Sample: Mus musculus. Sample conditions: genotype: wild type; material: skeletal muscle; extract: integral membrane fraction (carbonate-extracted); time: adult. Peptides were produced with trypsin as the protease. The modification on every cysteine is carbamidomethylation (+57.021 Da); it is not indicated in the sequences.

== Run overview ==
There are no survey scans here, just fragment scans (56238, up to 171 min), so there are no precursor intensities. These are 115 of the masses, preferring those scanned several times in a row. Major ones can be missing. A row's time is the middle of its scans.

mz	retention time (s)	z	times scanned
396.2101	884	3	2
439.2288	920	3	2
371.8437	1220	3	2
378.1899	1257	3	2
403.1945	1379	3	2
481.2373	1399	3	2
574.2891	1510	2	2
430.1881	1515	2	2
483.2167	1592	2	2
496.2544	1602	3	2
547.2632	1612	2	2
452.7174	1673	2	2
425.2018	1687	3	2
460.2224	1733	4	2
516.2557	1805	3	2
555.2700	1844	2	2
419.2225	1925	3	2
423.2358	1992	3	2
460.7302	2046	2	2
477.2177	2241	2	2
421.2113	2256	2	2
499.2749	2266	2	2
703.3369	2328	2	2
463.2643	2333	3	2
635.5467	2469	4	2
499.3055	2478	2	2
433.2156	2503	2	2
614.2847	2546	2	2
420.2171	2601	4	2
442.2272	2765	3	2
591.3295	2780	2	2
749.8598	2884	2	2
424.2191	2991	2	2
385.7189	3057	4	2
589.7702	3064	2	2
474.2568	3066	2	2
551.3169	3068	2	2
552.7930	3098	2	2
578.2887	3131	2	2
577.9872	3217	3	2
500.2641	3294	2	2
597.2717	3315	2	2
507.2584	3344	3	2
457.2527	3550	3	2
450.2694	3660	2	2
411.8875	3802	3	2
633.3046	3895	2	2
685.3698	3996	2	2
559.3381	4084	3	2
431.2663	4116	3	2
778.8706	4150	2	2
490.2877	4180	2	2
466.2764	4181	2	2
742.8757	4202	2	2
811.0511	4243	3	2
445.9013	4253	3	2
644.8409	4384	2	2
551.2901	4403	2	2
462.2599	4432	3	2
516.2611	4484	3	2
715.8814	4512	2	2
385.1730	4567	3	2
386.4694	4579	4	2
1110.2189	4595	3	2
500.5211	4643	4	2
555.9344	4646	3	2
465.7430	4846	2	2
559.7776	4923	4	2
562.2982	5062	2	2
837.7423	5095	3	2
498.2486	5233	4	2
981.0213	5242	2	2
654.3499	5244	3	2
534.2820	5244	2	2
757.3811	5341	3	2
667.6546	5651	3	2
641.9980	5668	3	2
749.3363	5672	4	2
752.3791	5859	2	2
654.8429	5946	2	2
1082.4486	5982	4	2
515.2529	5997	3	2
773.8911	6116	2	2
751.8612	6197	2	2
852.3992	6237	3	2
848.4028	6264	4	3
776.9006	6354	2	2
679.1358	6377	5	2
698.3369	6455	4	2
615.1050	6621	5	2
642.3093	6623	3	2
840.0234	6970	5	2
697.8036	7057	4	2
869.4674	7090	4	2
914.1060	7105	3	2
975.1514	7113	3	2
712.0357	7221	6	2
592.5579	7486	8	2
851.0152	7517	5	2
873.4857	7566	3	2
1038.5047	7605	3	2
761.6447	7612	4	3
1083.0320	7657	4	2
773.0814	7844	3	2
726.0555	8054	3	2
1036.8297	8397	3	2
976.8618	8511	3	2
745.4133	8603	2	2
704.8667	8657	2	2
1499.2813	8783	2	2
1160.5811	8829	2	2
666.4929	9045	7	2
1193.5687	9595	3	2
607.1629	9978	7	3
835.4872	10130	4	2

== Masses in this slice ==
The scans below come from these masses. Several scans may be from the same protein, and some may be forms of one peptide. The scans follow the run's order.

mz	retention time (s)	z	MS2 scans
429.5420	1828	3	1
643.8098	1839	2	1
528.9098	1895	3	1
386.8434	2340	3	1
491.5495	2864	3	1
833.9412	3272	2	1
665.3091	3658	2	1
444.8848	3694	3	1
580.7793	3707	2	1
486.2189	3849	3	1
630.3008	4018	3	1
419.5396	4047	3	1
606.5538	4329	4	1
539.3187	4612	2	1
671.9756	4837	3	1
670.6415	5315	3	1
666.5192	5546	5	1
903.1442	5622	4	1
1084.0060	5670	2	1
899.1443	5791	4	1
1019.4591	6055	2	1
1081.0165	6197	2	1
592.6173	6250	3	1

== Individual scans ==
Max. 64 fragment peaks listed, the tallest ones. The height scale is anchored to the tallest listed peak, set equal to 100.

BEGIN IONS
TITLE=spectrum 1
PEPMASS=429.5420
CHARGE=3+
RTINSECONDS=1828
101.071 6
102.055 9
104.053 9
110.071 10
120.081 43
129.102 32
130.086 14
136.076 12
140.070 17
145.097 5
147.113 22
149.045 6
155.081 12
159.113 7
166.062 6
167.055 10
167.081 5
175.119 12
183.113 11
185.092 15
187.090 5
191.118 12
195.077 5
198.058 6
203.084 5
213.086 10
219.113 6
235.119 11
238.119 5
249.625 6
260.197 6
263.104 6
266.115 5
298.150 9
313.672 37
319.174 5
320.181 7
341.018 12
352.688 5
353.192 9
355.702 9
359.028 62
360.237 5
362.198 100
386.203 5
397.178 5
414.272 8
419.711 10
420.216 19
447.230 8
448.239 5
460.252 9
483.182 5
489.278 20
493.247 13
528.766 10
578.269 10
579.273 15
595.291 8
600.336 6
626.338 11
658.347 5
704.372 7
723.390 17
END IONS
Interpreted peaks: 147.113 y1; 360.237 y3; 489.278 y4; 626.338 y5; 313.672 y5(2+); 723.390 y6; 362.198 y6(2+); 419.711 y7(2+); 493.247 y8(2+); 528.766 y9(2+); 129.102 y1-18; 130.086 y1-17; 353.192 y6-18(2+); 213.086 b2-18; 102.055 a1; 191.118 int AF-28; 219.113 int AF; 235.119 int PH; 263.104 int FD; 110.071 imm H; 120.081 imm F
Leading candidate: ETAFDPHEGRK (prob. 99%)
From: Protein phosphatase 1 regulatory subunit 3A (Ppp1r3a, Q99MR9)

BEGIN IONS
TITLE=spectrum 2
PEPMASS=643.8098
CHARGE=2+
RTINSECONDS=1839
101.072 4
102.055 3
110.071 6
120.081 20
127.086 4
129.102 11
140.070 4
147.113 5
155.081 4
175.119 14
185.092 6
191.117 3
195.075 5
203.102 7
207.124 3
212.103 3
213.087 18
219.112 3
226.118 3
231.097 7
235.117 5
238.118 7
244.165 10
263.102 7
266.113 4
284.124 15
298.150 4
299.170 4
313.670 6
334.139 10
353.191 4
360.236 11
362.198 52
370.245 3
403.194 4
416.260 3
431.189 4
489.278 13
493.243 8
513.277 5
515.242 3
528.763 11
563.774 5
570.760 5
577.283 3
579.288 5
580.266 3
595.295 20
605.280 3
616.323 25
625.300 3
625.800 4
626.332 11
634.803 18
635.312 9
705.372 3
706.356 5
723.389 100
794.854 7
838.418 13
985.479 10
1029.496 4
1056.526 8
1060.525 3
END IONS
The same neutral mass as scan 1, in a different charge state and at about the same time. Recurring here: scan 1's y3, y4, y5, y5(2+), y6, y6(2+), y8(2+) and y9(2+).
Interpreted peaks: 147.113 y1; 360.236 y3; 489.278 y4; 626.332 y5; 313.670 y5(2+); 723.389 y6; 362.198 y6(2+); 838.418 y7; 985.479 y8; 493.243 y8(2+); 1056.526 y9; 528.763 y9(2+); 579.288 y10(2+); 231.097 b2; 570.760 b10(2+); 129.102 y1-18; 705.372 y6-18; 706.356 y6-17; 353.191 y6-18(2+); 213.087 b2-18; 284.124 b3-18; 431.189 b4-18; 102.055 a1; 203.102 a2; 634.803 prec-18(2+); 191.117 int AF-28; 207.124 int PH-28; 219.112 int AF; 235.117 int PH; 263.102 int FD; 334.139 int AFD; 577.283 int PHEGR; 110.071 imm H; 120.081 imm F
Leading candidate: ETAFDPHEGRK (prob. 99%)
From: Protein phosphatase 1 regulatory subunit 3A (Ppp1r3a, Q99MR9)

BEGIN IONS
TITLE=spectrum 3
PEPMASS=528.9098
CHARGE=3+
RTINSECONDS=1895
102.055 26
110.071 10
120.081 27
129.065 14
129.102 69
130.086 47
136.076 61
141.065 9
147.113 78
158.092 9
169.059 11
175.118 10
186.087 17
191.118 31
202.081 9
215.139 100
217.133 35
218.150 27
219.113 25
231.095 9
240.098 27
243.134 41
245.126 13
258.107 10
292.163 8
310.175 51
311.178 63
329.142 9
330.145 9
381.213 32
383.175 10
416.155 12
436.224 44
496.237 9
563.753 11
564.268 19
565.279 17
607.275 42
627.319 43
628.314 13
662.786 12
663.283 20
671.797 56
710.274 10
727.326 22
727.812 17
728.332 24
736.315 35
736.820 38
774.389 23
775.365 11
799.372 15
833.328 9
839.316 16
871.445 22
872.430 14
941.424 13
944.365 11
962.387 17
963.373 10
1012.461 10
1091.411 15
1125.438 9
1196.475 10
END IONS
Interpreted peaks: 147.113 y1; 218.150 y2; 381.213 y3; 496.237 y4; 941.424 y8; 1012.461 y9; 563.753 y10(2+); 607.275 y11(2+); 671.797 y12(2+); 736.315 y13(2+); 243.134 b2; 129.102 y1-18; 130.086 y1-17; 662.786 y12-18(2+); 663.283 y12-17(2+); 727.812 y13-17(2+); 215.139 a2; 158.092 int NA-28; 186.087 int NA; 202.081 int SN; 102.055 imm E; 136.076 imm Y; 736.820 y13(2+)+i
Leading candidate: LEESNASSRDDYAK (prob. 99%)
From: Protein phosphatase 1 regulatory subunit 3A (Ppp1r3a, Q99MR9)

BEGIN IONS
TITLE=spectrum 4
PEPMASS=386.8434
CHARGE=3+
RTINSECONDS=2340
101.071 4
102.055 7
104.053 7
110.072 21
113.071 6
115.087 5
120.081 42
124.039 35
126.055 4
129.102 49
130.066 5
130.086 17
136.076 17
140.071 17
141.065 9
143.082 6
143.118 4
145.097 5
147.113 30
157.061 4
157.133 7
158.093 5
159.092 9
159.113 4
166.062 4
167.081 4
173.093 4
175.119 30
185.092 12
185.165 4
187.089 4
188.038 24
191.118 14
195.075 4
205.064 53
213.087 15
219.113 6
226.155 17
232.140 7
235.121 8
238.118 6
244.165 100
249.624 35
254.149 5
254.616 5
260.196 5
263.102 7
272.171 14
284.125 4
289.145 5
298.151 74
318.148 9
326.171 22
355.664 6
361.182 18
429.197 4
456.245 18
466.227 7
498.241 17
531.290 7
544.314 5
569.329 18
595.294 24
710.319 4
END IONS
Compared with scan 1, this peptide measures about 128.10 Da lighter. Moved by the same mass, divided by the ion's charge: scan 1's y3 to 232.140 (y2 here), y4 to 361.182 (y3 here), y5 to 498.241 (y4 here), y5(2+) to 249.624 (y4(2+) here), y6 to 595.294 (y5 here).
Interpreted peaks: 175.119 y1; 232.140 y2; 361.182 y3; 498.241 y4; 249.624 y4(2+); 595.294 y5; 298.151 y5(2+); 710.319 y6; 355.664 y6(2+); 429.197 y7(2+); 158.093 y1-17; 289.145 y5-18(2+); 213.087 b2-18; 284.125 b3-18; 102.055 a1; 110.072 imm H; 120.081 imm F
Leading candidate: ETAFDPHEGR (prob. 99%)
From: Protein phosphatase 1 regulatory subunit 3A (Ppp1r3a, Q99MR9)

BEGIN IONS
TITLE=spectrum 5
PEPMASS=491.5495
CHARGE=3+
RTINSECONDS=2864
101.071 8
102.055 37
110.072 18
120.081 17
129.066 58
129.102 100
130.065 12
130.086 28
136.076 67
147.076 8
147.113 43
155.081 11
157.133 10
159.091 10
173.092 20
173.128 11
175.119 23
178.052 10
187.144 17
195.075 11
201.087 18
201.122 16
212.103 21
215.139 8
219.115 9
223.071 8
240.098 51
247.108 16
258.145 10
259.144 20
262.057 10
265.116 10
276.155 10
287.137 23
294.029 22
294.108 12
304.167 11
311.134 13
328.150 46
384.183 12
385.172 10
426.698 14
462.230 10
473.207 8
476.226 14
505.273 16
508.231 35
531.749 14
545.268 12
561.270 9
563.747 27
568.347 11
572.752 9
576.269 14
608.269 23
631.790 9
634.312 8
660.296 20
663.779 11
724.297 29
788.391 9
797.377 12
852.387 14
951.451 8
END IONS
Interpreted peaks: 147.113 y1; 276.155 y2; 462.230 y3; 724.297 y5; 852.387 y6; 426.698 y6(2+); 508.231 y7(2+); 572.752 y8(2+); 608.269 y9(2+); 129.102 y1-18; 130.086 y1-17; 258.145 y2-18; 545.268 y4-64; 660.296 y5-64; 788.391 y6-64; 951.451 y7-64; 563.747 y8-18(2+); 576.269 y9-64(2+); 240.098 b2-18; 311.134 b3-18; 102.055 a1; 101.071 imm Q; 136.076 imm Y; 159.091 imm W
Leading candidate: EQAEYKDM[+15.9949]WEK (prob. 99%)
From: Protein phosphatase 1 regulatory subunit 3A (Ppp1r3a, Q99MR9)

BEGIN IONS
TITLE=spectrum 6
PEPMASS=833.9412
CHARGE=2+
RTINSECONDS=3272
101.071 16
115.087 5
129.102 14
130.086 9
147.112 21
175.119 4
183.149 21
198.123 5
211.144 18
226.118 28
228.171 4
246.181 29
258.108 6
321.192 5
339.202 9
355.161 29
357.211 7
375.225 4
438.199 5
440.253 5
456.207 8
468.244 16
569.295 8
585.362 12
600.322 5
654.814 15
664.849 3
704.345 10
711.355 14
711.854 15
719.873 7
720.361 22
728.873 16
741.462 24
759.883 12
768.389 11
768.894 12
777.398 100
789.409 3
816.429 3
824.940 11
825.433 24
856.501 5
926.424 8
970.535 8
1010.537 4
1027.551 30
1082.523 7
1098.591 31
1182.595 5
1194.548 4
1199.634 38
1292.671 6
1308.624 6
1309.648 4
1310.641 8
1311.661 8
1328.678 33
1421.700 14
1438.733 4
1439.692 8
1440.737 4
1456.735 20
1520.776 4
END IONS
Interpreted peaks: 147.112 y1; 246.181 y2; 375.225 y3; 585.362 y5; 741.462 y6; 856.501 y7; 970.535 y8; 1027.551 y9; 1098.591 y10; 1199.634 y11; 600.322 y11(2+); 1328.678 y12; 664.849 y12(2+); 1456.735 y13; 728.873 y13(2+); 777.398 y14(2+); 211.144 b2; 339.202 b3; 468.244 b4; 569.295 b5; 926.424 b9; 1082.523 b10; 1292.671 b12; 1421.700 b13; 711.355 b13(2+); 1520.776 b14; 129.102 y1-18; 130.086 y1-17; 228.171 y2-18; 357.211 y3-18; 1010.537 y9-17; 1182.595 y11-17; 1311.661 y12-17; 1438.733 y13-18; 1439.692 y13-17; 719.873 y13-18(2+); 720.361 y13-17(2+); 768.389 y14-18(2+); 768.894 y14-17(2+); 321.192 b3-18; 183.149 a2; 440.253 a4; 824.940 prec-18(2+); 825.433 prec-17(2+); 198.123 int PQ-28; 226.118 int PQ; 258.108 int QE; 355.161 int PQE; 456.207 int PQET; 101.071 imm Q; 711.854 b13(2+)+i
Leading candidate: LPQETAGNDRPIEVK (prob. 99%)
From: Protein phosphatase 1 regulatory subunit 3A (Ppp1r3a, Q99MR9)

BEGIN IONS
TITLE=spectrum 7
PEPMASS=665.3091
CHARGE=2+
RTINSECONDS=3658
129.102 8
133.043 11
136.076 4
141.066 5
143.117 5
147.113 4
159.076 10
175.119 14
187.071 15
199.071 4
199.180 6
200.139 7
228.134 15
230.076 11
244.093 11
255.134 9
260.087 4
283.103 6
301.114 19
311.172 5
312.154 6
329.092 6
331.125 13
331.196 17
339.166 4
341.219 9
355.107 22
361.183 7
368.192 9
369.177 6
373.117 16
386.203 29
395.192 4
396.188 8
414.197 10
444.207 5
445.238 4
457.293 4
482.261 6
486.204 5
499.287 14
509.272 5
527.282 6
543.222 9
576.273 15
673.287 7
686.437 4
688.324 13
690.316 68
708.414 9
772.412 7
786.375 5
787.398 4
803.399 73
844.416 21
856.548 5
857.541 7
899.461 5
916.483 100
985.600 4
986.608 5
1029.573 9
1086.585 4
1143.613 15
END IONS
Interpreted peaks: 147.113 y1; 331.196 y3; 445.238 y4; 688.324 y6; 787.398 y7; 844.416 y8; 373.117 b3; 486.204 b4; 543.222 b5; 129.102 y1-18; 414.197 y8-17(2+); 355.107 b3-18; 133.043 imm C(cam)
Leading candidate: [-17.0265]-QTCLGVNENPSK (prob. 99%)
From: Protein phosphatase 1 regulatory subunit 3A (Ppp1r3a, Q99MR9)
Likely co-fragmented peptide: GEGGILINSQGER/2 at m/z 665.34, with 175.119 y1; 187.071 b2; 244.093 b3; 301.114 b4; 361.183 y3; 527.282 b6; 576.273 y5; 690.316 y6; 803.399 y7; 916.483 y8; 1029.573 y9; 1086.585 y10; 1143.613 y11

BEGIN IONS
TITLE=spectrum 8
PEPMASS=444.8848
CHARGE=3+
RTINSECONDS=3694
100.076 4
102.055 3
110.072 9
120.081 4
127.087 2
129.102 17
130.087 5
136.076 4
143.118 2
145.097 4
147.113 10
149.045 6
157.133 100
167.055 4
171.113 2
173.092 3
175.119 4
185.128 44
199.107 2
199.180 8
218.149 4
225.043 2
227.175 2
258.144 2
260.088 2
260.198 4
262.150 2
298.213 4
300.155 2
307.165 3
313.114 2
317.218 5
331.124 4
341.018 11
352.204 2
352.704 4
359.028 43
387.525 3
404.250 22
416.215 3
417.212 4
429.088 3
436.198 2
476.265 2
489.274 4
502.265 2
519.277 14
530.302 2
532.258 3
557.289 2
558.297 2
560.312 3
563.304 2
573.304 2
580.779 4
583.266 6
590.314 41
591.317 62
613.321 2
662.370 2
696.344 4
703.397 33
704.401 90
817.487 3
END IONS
Interpreted peaks: 175.119 y1; 436.198 y3; 583.266 y4; 696.344 y5; 417.212 y6(2+); 532.258 y8(2+); 580.779 y9(2+); 387.525 y9(3+); 173.092 b2; 145.097 a2; 102.055 imm E; 110.072 imm H; 120.081 imm F
Leading candidate: ATPTEHLFTCR (prob. 90%)
From: Protein phosphatase 1 regulatory subunit 3A (Ppp1r3a, Q99MR9)
Likely co-fragmented peptide: ALIADSGLK/2 at m/z 444.26, with 147.113 y1; 185.128 b2; 260.198 y2; 298.213 b3; 317.218 y3; 404.250 y4; 519.277 y5; 590.314 y6; 703.397 y7

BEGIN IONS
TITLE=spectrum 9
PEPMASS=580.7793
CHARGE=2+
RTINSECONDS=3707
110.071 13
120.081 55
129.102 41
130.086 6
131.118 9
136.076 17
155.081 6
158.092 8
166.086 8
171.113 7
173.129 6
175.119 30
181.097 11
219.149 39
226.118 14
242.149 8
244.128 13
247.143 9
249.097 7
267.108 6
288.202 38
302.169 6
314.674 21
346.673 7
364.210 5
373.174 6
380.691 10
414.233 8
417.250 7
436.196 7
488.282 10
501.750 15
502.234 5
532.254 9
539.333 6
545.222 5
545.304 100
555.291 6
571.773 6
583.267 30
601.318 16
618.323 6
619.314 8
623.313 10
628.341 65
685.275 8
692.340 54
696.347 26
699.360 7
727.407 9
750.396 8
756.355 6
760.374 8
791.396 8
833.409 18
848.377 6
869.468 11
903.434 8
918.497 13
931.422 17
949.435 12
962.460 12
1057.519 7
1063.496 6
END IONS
Against scan 8, this peptide measures about 172.09 Da lighter. Recurring here: scan 8's y1, y3, y4, y5 and y8(2+).
Interpreted peaks: 175.119 y1; 436.196 y3; 583.267 y4; 696.347 y5; 833.409 y6; 962.460 y7; 1063.496 y8; 532.254 y8(2+); 158.092 y1-17; 181.097 b2-18; 171.113 a2; 571.773 prec-18(2+); 110.071 imm H; 120.081 imm F
Leading candidate: PTEHLFTCR (prob. 99%)
From: Protein phosphatase 1 regulatory subunit 3A (Ppp1r3a, Q99MR9)

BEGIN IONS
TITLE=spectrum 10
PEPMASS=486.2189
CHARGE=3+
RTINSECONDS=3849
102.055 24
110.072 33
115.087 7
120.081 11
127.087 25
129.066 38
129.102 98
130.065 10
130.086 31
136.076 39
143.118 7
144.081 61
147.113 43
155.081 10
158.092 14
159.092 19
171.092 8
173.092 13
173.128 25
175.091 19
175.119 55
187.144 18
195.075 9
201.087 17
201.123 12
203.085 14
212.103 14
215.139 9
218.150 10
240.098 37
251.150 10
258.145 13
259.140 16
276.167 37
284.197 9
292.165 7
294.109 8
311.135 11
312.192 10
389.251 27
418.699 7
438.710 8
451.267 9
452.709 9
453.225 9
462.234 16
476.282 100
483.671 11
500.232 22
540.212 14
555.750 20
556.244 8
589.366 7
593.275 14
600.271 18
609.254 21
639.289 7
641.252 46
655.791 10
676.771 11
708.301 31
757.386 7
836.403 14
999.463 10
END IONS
Relative to scan 5, this peptide measures about 15.99 Da lighter. Recurring here: scan 5's y1 and y3. Shifted by that mass, divided by the ion's charge: scan 5's y5 to 708.301, y6 to 836.403, y6(2+) to 418.699, y7(2+) to 500.232, y9(2+) to 600.271.
Interpreted peaks: 147.113 y1; 462.234 y3; 593.275 y4; 708.301 y5; 836.403 y6; 418.699 y6(2+); 999.463 y7; 500.232 y7(2+); 600.271 y9(2+); 129.102 y1-18; 130.086 y1-17; 258.145 y2-18; 555.750 y8-18(2+); 556.244 y8-17(2+); 655.791 y10-17(2+); 240.098 b2-18; 311.135 b3-18; 102.055 a1; 136.076 imm Y; 159.092 imm W
Leading candidate: EQAEYKDMWEK (prob. 99%)
From: Protein phosphatase 1 regulatory subunit 3A (Ppp1r3a, Q99MR9)
Likely co-fragmented peptide: AMLHQEGHM[+15.9949]DDALSLTR/4 at m/z 485.98, with 175.119 y1; 203.085 b2; 276.167 y2; 389.251 y3; 453.225 b4; 476.282 y4; 589.366 y5

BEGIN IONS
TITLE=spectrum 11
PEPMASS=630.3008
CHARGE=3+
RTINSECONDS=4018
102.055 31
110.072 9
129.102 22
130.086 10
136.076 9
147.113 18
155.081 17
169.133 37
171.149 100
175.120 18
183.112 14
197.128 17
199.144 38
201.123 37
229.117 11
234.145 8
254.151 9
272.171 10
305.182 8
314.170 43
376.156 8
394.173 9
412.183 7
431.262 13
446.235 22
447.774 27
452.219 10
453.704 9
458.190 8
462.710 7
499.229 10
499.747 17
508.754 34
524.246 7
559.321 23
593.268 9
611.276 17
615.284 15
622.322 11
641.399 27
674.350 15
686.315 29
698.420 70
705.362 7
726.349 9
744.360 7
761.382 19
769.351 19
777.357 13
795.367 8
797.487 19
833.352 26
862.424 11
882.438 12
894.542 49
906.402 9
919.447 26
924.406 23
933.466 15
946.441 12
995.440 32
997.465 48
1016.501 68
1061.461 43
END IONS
Interpreted peaks: 175.120 y1; 272.171 y2; 446.235 y4; 559.321 y5; 674.350 y6; 761.382 y7; 862.424 y8; 919.447 y9; 1016.501 y10; 508.754 y10(2+); 229.117 b2; 744.360 b8; 499.747 y10-18(2+); 412.183 b5-18; 726.349 b8-18; 102.055 a1; 201.123 a2; 458.190 int PGTSD
Leading candidate: EVGSGSNLEPGTSDLSSPR (prob. 99%)
From: Protein phosphatase 1 regulatory subunit 3A (Ppp1r3a, Q99MR9)
Likely co-fragmented peptide: LTHGDSPSEAPVGPLGQVK/3 at m/z 630.33, with 147.113 y1; 431.262 y4; 524.246 b5; 611.276 b6; 641.399 y6; 698.420 y7; 795.367 b8; 797.487 y8; 894.542 y9; 924.406 b9; 995.440 b10

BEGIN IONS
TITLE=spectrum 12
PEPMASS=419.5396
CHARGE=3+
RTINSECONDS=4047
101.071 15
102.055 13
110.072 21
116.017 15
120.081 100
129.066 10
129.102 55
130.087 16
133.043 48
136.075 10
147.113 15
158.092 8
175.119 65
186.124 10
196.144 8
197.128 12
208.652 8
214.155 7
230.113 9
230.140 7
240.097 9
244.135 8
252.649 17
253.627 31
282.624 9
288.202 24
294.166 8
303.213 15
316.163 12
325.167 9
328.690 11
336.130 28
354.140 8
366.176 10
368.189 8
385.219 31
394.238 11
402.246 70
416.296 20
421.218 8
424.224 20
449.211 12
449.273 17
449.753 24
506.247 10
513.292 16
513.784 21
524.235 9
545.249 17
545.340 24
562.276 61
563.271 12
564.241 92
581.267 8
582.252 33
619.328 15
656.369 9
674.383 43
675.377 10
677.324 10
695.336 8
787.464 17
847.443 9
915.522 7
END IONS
Interpreted peaks: 175.119 y1; 288.202 y2; 402.246 y3; 562.276 y4; 354.140 b3; 582.252 b5; 695.336 b6; 158.092 y1-17; 385.219 y3-17; 545.249 y4-17; 336.130 b3-18; 449.211 b4-18; 564.241 b5-18; 282.624 b5-18(2+); 677.324 b6-18; 102.055 a1; 366.176 int HLD; 110.072 imm H; 133.043 imm C(cam)
Leading candidate: ESHLDICNLR (prob. 99%)
From: Protein phosphatase 1 regulatory subunit 3A (Ppp1r3a, Q99MR9)
Likely co-fragmented peptide: GKQAFTQQIEELKR/4 at m/z 419.73, with 186.124 b2; 303.213 y2; 416.296 y3; 545.340 y4; 674.383 y5; 787.464 y6; 915.522 y7

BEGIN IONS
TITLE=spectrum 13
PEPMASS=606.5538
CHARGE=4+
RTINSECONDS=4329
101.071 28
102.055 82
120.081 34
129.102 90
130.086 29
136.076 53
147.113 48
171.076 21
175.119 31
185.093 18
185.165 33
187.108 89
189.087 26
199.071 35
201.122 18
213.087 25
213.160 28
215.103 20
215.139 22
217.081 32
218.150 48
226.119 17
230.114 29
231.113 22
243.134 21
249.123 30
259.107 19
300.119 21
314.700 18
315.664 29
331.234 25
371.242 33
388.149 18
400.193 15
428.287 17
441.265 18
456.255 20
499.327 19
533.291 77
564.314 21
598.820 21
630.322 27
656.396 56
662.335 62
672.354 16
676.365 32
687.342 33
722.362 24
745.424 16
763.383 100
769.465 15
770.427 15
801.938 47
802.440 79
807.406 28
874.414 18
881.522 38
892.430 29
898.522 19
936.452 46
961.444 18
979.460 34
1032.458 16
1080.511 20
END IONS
Interpreted peaks: 147.113 y1; 218.150 y2; 331.234 y3; 533.291 y5; 662.335 y6; 763.383 y7; 892.430 y8; 979.460 y9; 1080.511 y10; 129.102 b2(2+); 656.396 b5; 769.465 b6; 898.522 b7; 564.314 b9(2+); 672.354 b11(2+); 130.086 y1-17; 201.122 y2-17; 874.414 y8-18; 961.444 y9-18; 598.820 b10-18(2+); 101.071 imm Q; 102.055 imm E
Leading candidate: KKWNVLETQSETSETESDIAK (prob. 99%)
From: Protein phosphatase 1 regulatory subunit 3A (Ppp1r3a, Q99MR9)

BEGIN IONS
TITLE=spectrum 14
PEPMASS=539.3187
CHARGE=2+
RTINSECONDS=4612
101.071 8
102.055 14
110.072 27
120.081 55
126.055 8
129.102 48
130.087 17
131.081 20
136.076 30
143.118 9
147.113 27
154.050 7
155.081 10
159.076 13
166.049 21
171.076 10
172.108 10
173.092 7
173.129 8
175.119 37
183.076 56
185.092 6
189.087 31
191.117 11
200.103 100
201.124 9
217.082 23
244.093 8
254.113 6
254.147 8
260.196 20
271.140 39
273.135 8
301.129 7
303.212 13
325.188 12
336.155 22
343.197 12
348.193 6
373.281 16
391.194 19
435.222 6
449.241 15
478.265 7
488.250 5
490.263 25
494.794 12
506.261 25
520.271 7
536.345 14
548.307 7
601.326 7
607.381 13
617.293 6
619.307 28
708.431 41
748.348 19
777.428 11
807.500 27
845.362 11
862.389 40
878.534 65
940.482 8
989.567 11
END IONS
Interpreted peaks: 147.113 y1; 260.196 y2; 373.281 y3; 536.345 y4; 607.381 y5; 708.431 y6; 807.500 y7; 878.534 y8; 200.103 b2; 271.140 b3; 129.102 y1-18; 130.087 y1-17; 989.567 y9-17; 494.794 y9-18(2+); 183.076 b2-17; 254.113 b3-17; 172.108 a2; 155.081 int TA-18; 173.092 int TA; 173.129 int VT-28; 201.124 int VT; 336.155 int TAY; 343.197 int AVTA; 348.193 int AYI; 435.222 int VTAY; 449.241 int TAYI; 101.071 imm Q; 136.076 imm Y
Leading candidate: AQAVTAYIIK (prob. 99%)
From: Protein phosphatase 1 regulatory subunit 3A (Ppp1r3a, Q99MR9)

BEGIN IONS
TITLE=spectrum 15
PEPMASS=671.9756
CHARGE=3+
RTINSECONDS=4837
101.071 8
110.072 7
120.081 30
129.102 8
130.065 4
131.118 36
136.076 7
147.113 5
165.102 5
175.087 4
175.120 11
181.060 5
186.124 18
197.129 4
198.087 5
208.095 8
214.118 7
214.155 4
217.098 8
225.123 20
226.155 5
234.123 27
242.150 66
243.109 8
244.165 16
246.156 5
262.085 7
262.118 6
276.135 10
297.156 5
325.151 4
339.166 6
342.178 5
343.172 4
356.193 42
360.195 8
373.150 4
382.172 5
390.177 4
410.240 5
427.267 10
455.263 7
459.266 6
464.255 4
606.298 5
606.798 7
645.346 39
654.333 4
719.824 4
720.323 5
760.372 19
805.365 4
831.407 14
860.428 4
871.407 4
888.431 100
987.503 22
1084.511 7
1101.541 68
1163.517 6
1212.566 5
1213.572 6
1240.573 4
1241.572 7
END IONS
Interpreted peaks: 147.113 y1; 244.165 y2; 805.365 y7; 1163.517 y10; 719.824 y12(2+); 262.118 b2; 390.177 b3; 129.102 y1-18; 226.155 y2-18; 373.150 b3-17; 234.123 a2; 101.071 imm Q; 110.072 imm H; 120.081 imm F; 136.076 imm Y; 720.323 y12(2+)+i
Leading candidate: NFQSVFQTQEGHM[+15.9949]GYPK (prob. 99%)
From: Protein phosphatase 1 regulatory subunit 3A (Ppp1r3a, Q99MR9)

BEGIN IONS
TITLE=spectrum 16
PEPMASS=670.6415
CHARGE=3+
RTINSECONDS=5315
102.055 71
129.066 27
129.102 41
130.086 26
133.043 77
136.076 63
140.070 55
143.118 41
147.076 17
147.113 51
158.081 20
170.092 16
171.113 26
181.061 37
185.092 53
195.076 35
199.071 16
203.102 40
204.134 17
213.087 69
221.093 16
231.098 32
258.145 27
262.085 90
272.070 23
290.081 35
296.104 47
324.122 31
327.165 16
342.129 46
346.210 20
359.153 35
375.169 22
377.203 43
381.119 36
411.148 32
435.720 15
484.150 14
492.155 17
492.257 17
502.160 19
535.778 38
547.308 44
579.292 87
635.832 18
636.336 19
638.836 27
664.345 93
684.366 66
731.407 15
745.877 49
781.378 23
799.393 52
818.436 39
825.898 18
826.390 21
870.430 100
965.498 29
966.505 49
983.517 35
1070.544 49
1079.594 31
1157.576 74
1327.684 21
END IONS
Interpreted peaks: 147.113 y1; 377.203 y3; 547.308 y5; 684.366 y6; 799.393 y7; 870.430 y8; 435.720 y8(2+); 983.517 y9; 492.257 y9(2+); 1070.544 y10; 535.778 y10(2+); 1157.576 y11; 579.292 y11(2+); 635.832 y12(2+); 1327.684 y13; 664.345 y13(2+); 745.877 y14(2+); 825.898 y15(2+); 231.098 b2; 129.102 y1-18; 130.086 y1-17; 258.145 y2-18; 781.378 y7-18; 965.498 y9-18; 213.087 b2-18; 342.129 b3-18; 502.160 b4-18; 102.055 a1; 203.102 a2; 143.118 int GL-28; 171.113 int GL; 221.093 int YG; 272.070 int EC-18; 290.081 int EC; 381.119 int CYG; 133.043 imm C(cam); 136.076 imm Y; 636.336 y12(2+)+i
Leading candidate: ETECYGLSSLADHGITEK (prob. 99%)
From: Protein phosphatase 1 regulatory subunit 3A (Ppp1r3a, Q99MR9)
Likely co-fragmented peptide: NM[+15.9949]LFSGTNIAAGK/2 at m/z 670.34, with 204.134 y2; 262.085 b2; 346.210 y4; 375.169 b3; 731.407 y8; 818.436 y9

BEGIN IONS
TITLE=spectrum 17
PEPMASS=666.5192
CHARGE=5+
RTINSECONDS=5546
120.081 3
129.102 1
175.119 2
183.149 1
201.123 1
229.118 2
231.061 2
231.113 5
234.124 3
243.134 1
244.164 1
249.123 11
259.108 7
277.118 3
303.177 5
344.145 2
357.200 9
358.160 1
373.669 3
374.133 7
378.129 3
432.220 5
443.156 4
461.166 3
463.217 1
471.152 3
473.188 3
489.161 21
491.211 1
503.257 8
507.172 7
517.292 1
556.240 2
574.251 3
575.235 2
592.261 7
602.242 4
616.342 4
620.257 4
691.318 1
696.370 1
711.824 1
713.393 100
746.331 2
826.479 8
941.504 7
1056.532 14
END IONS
Interpreted peaks: 244.164 y2; 711.824 y12(2+); 129.102 y1-18; 358.160 y6-17(2+); 120.081 imm F
Leading candidate: QTCLGVNENPSKNFQSVFQTQEGHMGYPK picked at isotope +3 (prob. 55%)
From: Protein phosphatase 1 regulatory subunit 3A (Ppp1r3a, Q99MR9), if the peptide is right

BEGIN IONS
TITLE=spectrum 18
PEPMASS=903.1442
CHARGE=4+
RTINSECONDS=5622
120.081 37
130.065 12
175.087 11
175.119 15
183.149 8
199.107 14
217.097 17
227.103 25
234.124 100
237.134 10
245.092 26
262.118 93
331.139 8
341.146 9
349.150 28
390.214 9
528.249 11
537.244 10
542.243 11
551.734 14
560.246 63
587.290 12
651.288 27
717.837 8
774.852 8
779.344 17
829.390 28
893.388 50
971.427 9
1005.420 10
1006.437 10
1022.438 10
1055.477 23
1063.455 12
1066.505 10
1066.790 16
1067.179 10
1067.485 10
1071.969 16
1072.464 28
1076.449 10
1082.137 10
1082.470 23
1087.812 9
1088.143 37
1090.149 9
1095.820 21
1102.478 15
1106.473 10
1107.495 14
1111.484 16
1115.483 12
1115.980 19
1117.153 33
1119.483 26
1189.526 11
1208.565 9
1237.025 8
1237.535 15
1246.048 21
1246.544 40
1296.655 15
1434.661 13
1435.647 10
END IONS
Interpreted peaks: 175.119 y1; 390.214 y3; 537.244 y4; 651.288 y5; 779.344 y6; 893.388 y7; 1022.438 y8; 1119.483 y9; 560.246 y9(2+); 1087.812 y28(3+); 262.118 b2; 349.150 b3; 1246.048 b22(2+); 587.290 y5-64; 829.390 y7-64; 528.249 y9-64(2+); 551.734 y9-17(2+); 245.092 b2-17; 331.139 b3-18; 1237.025 b22-18(2+); 1237.535 b22-17(2+); 234.124 a2; 199.107 int PE-28; 227.103 int PE; 341.146 int NPE; 542.243 int PLTDD; 120.081 imm F; 1246.544 b22(2+)+i
Leading candidate: NFSPLTDDHLFQADRENSDSSNPENQNM[+15.9949]NTR (prob. 90%)
From: Protein phosphatase 1 regulatory subunit 3A (Ppp1r3a, Q99MR9)

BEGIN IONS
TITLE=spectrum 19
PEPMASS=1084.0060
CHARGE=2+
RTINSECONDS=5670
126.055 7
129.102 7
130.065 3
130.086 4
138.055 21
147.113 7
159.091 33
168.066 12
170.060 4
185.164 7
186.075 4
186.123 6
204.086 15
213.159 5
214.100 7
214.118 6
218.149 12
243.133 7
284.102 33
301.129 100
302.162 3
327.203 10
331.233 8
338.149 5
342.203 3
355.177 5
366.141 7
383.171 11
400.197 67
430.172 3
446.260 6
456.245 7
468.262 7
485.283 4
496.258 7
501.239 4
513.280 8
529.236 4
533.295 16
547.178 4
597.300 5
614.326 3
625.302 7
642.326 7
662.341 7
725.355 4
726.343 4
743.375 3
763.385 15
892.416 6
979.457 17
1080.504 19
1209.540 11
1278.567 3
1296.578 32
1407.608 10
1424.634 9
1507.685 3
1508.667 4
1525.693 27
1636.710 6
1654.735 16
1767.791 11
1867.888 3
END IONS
Against scan 13, this peptide measures about 256.19 Da lighter. Shared peaks include scan 13's y2, y3, y5, y6, y7, y8, y9 and y10. Shifted by that mass: scan 13's b5 to 400.197 (b3 here), b6 to 513.280 (b4 here), b7 to 642.326 (b5 here).
Interpreted peaks: 147.113 y1; 218.149 y2; 331.233 y3; 446.260 y4; 533.295 y5; 662.341 y6; 763.385 y7; 892.416 y8; 979.457 y9; 1080.504 y10; 1209.540 y11; 1296.578 y12; 1424.634 y13; 1525.693 y14; 1654.735 y15; 1767.791 y16; 301.129 b2; 400.197 b3; 513.280 b4; 642.326 b5; 743.375 b6; 129.102 y1-18; 130.086 y1-17; 1278.567 y12-18; 1407.608 y13-17; 1507.685 y14-18; 1508.667 y14-17; 1636.710 y15-18; 284.102 b2-17; 383.171 b3-17; 496.258 b4-17; 625.302 b5-17; 725.355 b6-18; 726.343 b6-17; 485.283 a4; 614.326 a5; 185.164 int VL-28; 186.123 int NV-28; 213.159 int VL; 214.118 int NV; 243.133 int LE; 327.203 int NVL; 342.203 int VLE; 456.245 int NVLE; 159.091 imm W
Leading candidate: WNVLETQSETSETESDIAK (prob. 99%)
From: Protein phosphatase 1 regulatory subunit 3A (Ppp1r3a, Q99MR9)

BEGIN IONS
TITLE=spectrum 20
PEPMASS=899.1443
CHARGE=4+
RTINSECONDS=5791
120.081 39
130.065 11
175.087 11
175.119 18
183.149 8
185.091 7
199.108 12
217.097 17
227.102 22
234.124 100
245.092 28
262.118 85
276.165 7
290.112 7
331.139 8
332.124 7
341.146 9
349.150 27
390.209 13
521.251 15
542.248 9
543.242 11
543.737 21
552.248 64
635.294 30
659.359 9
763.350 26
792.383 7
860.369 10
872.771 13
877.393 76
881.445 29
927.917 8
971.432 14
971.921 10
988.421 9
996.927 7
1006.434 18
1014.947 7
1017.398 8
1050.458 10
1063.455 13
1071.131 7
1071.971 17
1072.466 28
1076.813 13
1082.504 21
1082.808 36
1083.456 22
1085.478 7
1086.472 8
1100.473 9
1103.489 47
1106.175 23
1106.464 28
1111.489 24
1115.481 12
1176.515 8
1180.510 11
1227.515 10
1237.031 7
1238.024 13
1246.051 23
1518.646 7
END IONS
Compared with scan 18, this peptide measures about 16.00 Da lighter. Recurring here: that scan's b2, b3, b22(2+), y1 and y3. Shifted by that mass: that scan's y4 to 521.251, y5 to 635.294, y6 to 763.350, y7 to 877.393, y8 to 1006.434.
Interpreted peaks: 175.119 y1; 276.165 y2; 390.209 y3; 521.251 y4; 635.294 y5; 763.350 y6; 877.393 y7; 1006.434 y8; 1103.489 y9; 552.248 y9(2+); 996.927 y17(2+); 1227.515 y21(2+); 1111.489 y29(3+); 262.118 b2; 349.150 b3; 1246.051 b22(2+); 860.369 y7-17; 988.421 y8-18; 1085.478 y9-18; 1086.472 y9-17; 543.242 y9-18(2+); 543.737 y9-17(2+); 245.092 b2-17; 331.139 b3-18; 332.124 b3-17; 1180.510 b21-17(2+); 1237.031 b22-18(2+); 234.124 a2; 185.091 int SP; 199.108 int PE-28; 227.102 int PE; 341.146 int NPE; 542.248 int PLTDD; 120.081 imm F
Leading candidate: NFSPLTDDHLFQADRENSDSSNPENQNMNTR (prob. 90%)
From: Protein phosphatase 1 regulatory subunit 3A (Ppp1r3a, Q99MR9)

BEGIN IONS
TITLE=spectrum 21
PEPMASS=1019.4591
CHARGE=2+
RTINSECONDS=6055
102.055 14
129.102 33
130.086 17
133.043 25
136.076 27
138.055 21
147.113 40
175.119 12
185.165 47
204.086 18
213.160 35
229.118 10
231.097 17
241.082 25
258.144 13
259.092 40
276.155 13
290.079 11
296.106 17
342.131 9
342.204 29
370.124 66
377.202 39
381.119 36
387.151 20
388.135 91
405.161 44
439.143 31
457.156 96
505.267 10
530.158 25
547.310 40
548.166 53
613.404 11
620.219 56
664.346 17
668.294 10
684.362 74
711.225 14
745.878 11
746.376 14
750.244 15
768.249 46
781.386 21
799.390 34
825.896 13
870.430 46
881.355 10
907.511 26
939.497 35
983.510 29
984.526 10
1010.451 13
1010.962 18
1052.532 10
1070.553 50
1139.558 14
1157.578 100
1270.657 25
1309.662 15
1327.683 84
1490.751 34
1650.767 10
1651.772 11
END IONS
Against scan 16, the neutral mass is about 28.00 Da heavier. Shared peaks include that scan's y8, y9, y10, y11, y13, y13(2+), y14(2+) and y15(2+). Moved by the same mass: that scan's b2 to 259.092.
Interpreted peaks: 147.113 y1; 276.155 y2; 377.202 y3; 547.310 y5; 684.362 y6; 799.390 y7; 870.430 y8; 983.510 y9; 1070.553 y10; 1157.578 y11; 1270.657 y12; 1327.683 y13; 664.346 y13(2+); 1490.751 y14; 745.878 y14(2+); 1650.767 y15; 825.896 y15(2+); 259.092 b2; 388.135 b3; 548.166 b4; 711.225 b5; 768.249 b6; 129.102 y1-18; 130.086 y1-17; 258.144 y2-18; 781.386 y7-18; 1052.532 y10-18; 1139.558 y11-18; 1309.662 y13-18; 241.082 b2-18; 370.124 b3-18; 530.158 b4-18; 750.244 b6-18; 231.097 a2; 1010.451 prec-18(2+); 290.079 int EC; 381.119 int CYG; 102.055 imm E; 133.043 imm C(cam); 136.076 imm Y; 746.376 y14(2+)+i; 1651.772 y15+i
Leading candidate: [+27.9949]-ETECYGLSSLADHGITEK (prob. 90%)
From: Protein phosphatase 1 regulatory subunit 3A (Ppp1r3a, Q99MR9)

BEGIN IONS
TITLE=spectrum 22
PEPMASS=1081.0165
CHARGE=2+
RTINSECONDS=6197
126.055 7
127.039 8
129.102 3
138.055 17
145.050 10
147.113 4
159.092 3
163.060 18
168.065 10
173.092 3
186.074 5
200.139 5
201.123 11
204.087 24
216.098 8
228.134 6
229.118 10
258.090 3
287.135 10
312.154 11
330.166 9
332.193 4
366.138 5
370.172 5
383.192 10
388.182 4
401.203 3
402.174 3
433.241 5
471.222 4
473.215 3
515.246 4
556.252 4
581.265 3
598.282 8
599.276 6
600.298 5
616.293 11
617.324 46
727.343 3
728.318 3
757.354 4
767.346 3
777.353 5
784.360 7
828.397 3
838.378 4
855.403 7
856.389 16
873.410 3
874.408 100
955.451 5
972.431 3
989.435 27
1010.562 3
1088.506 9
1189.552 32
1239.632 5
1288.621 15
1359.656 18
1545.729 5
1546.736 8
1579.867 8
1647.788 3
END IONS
Interpreted peaks: 147.113 y1; 332.193 y3; 433.241 y4; 617.324 y6; 777.353 y7; 874.408 y8; 989.435 y9; 1088.506 y10; 1189.552 y11; 1288.621 y12; 1359.656 y13; 1545.729 y14; 229.118 b2; 330.166 b3; 401.203 b4; 515.246 b5; 616.293 b6; 873.410 b8; 129.102 y1-18; 200.139 y2-18; 600.298 y6-17; 312.154 b3-18; 383.192 b4-18; 598.282 b6-18; 784.360 b7-18; 855.403 b8-18; 856.389 b8-17; 955.451 b9-17; 201.123 a2; 173.092 int TA; 216.098 int NT; 258.090 int PC; 287.135 int TAN; 388.182 int TANT; 402.174 int NTW; 471.222 int PSTNA; 473.215 int ANTW; 159.092 imm W; 1546.736 y14+i
Leading candidate: DITANTWAVTVDPCPSTNAK (prob. 99%)
From: Protein phosphatase 1 regulatory subunit 3A (Ppp1r3a, Q99MR9)

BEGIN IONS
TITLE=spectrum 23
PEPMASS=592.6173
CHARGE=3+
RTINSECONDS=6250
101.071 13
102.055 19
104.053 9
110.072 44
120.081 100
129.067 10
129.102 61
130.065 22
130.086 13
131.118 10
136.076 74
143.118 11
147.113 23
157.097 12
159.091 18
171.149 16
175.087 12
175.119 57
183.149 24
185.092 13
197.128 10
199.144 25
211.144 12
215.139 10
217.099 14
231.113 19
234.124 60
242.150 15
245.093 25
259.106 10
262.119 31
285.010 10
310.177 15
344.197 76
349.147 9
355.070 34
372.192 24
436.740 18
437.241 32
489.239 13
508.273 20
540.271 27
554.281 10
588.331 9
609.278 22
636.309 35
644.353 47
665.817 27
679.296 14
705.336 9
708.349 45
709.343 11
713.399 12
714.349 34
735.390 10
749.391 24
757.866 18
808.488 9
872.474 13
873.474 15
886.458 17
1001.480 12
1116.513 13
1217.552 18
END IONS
Against scan 20, the neutral mass is about 1817.72 Da lighter. The peaks in common include that scan's b2, b3 and y1.
Interpreted peaks: 175.119 y1; 489.239 y4; 636.309 y5; 749.391 y6; 886.458 y7; 1001.480 y8; 1116.513 y9; 1217.552 y10; 609.278 y10(2+); 665.817 y11(2+); 714.349 y12(2+); 757.866 y13(2+); 262.119 b2; 349.147 b3; 705.336 y12-18(2+); 245.093 b2-17; 234.124 a2; 101.071 imm Q; 110.072 imm H; 120.081 imm F
Leading candidate: NFSPLTDDHLFQADR (prob. 99%)
From: Protein phosphatase 1 regulatory subunit 3A (Ppp1r3a, Q99MR9)

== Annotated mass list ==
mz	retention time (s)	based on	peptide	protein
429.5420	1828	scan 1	ETAFDPHEGRK	Ppp1r3a
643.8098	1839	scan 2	ETAFDPHEGRK	Ppp1r3a
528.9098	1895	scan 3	LEESNASSRDDYAK	Ppp1r3a
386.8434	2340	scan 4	ETAFDPHEGR	Ppp1r3a
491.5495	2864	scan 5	EQAEYKDM[+15.9949]WEK	Ppp1r3a
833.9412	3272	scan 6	LPQETAGNDRPIEVK	Ppp1r3a
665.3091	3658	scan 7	[-17.0265]-QTCLGVNENPSK	Ppp1r3a
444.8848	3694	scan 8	ATPTEHLFTCR	Ppp1r3a
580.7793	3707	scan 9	PTEHLFTCR	Ppp1r3a
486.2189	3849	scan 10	EQAEYKDMWEK	Ppp1r3a
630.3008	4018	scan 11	EVGSGSNLEPGTSDLSSPR	Ppp1r3a
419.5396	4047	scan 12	ESHLDICNLR	Ppp1r3a
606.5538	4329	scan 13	KKWNVLETQSETSETESDIAK	Ppp1r3a
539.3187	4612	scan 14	AQAVTAYIIK	Ppp1r3a
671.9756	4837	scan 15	NFQSVFQTQEGHM[+15.9949]GYPK	Ppp1r3a
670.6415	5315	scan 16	ETECYGLSSLADHGITEK	Ppp1r3a
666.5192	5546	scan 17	QTCLGVNENPSKNFQSVFQTQEGHMGYPK picked at isotope +3 (uncertain)	Ppp1r3a, if the peptide is right
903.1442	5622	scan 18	NFSPLTDDHLFQADRENSDSSNPENQNM[+15.9949]NTR	Ppp1r3a
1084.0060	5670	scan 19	WNVLETQSETSETESDIAK	Ppp1r3a
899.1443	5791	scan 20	NFSPLTDDHLFQADRENSDSSNPENQNMNTR	Ppp1r3a
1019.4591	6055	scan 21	[+27.9949]-ETECYGLSSLADHGITEK	Ppp1r3a
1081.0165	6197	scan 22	DITANTWAVTVDPCPSTNAK	Ppp1r3a
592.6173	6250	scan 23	NFSPLTDDHLFQADR	Ppp1r3a

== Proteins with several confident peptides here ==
- Scans 1, 2, 3, 4, 5, 6, 7, 8, 9, 10, 11, 12, 13, 14, 15, 16, 18, 19, 20, 21, 22 and 23: 18 peptides of Protein phosphatase 1 regulatory subunit 3A (Ppp1r3a, Q99MR9). These scans cover residues 485-498, 506-534, 554-573, 578-627, 630-650, 654-664, 673-711, 732-757 and 781-790 of its 1089 residues. Scan 17 may belong here too.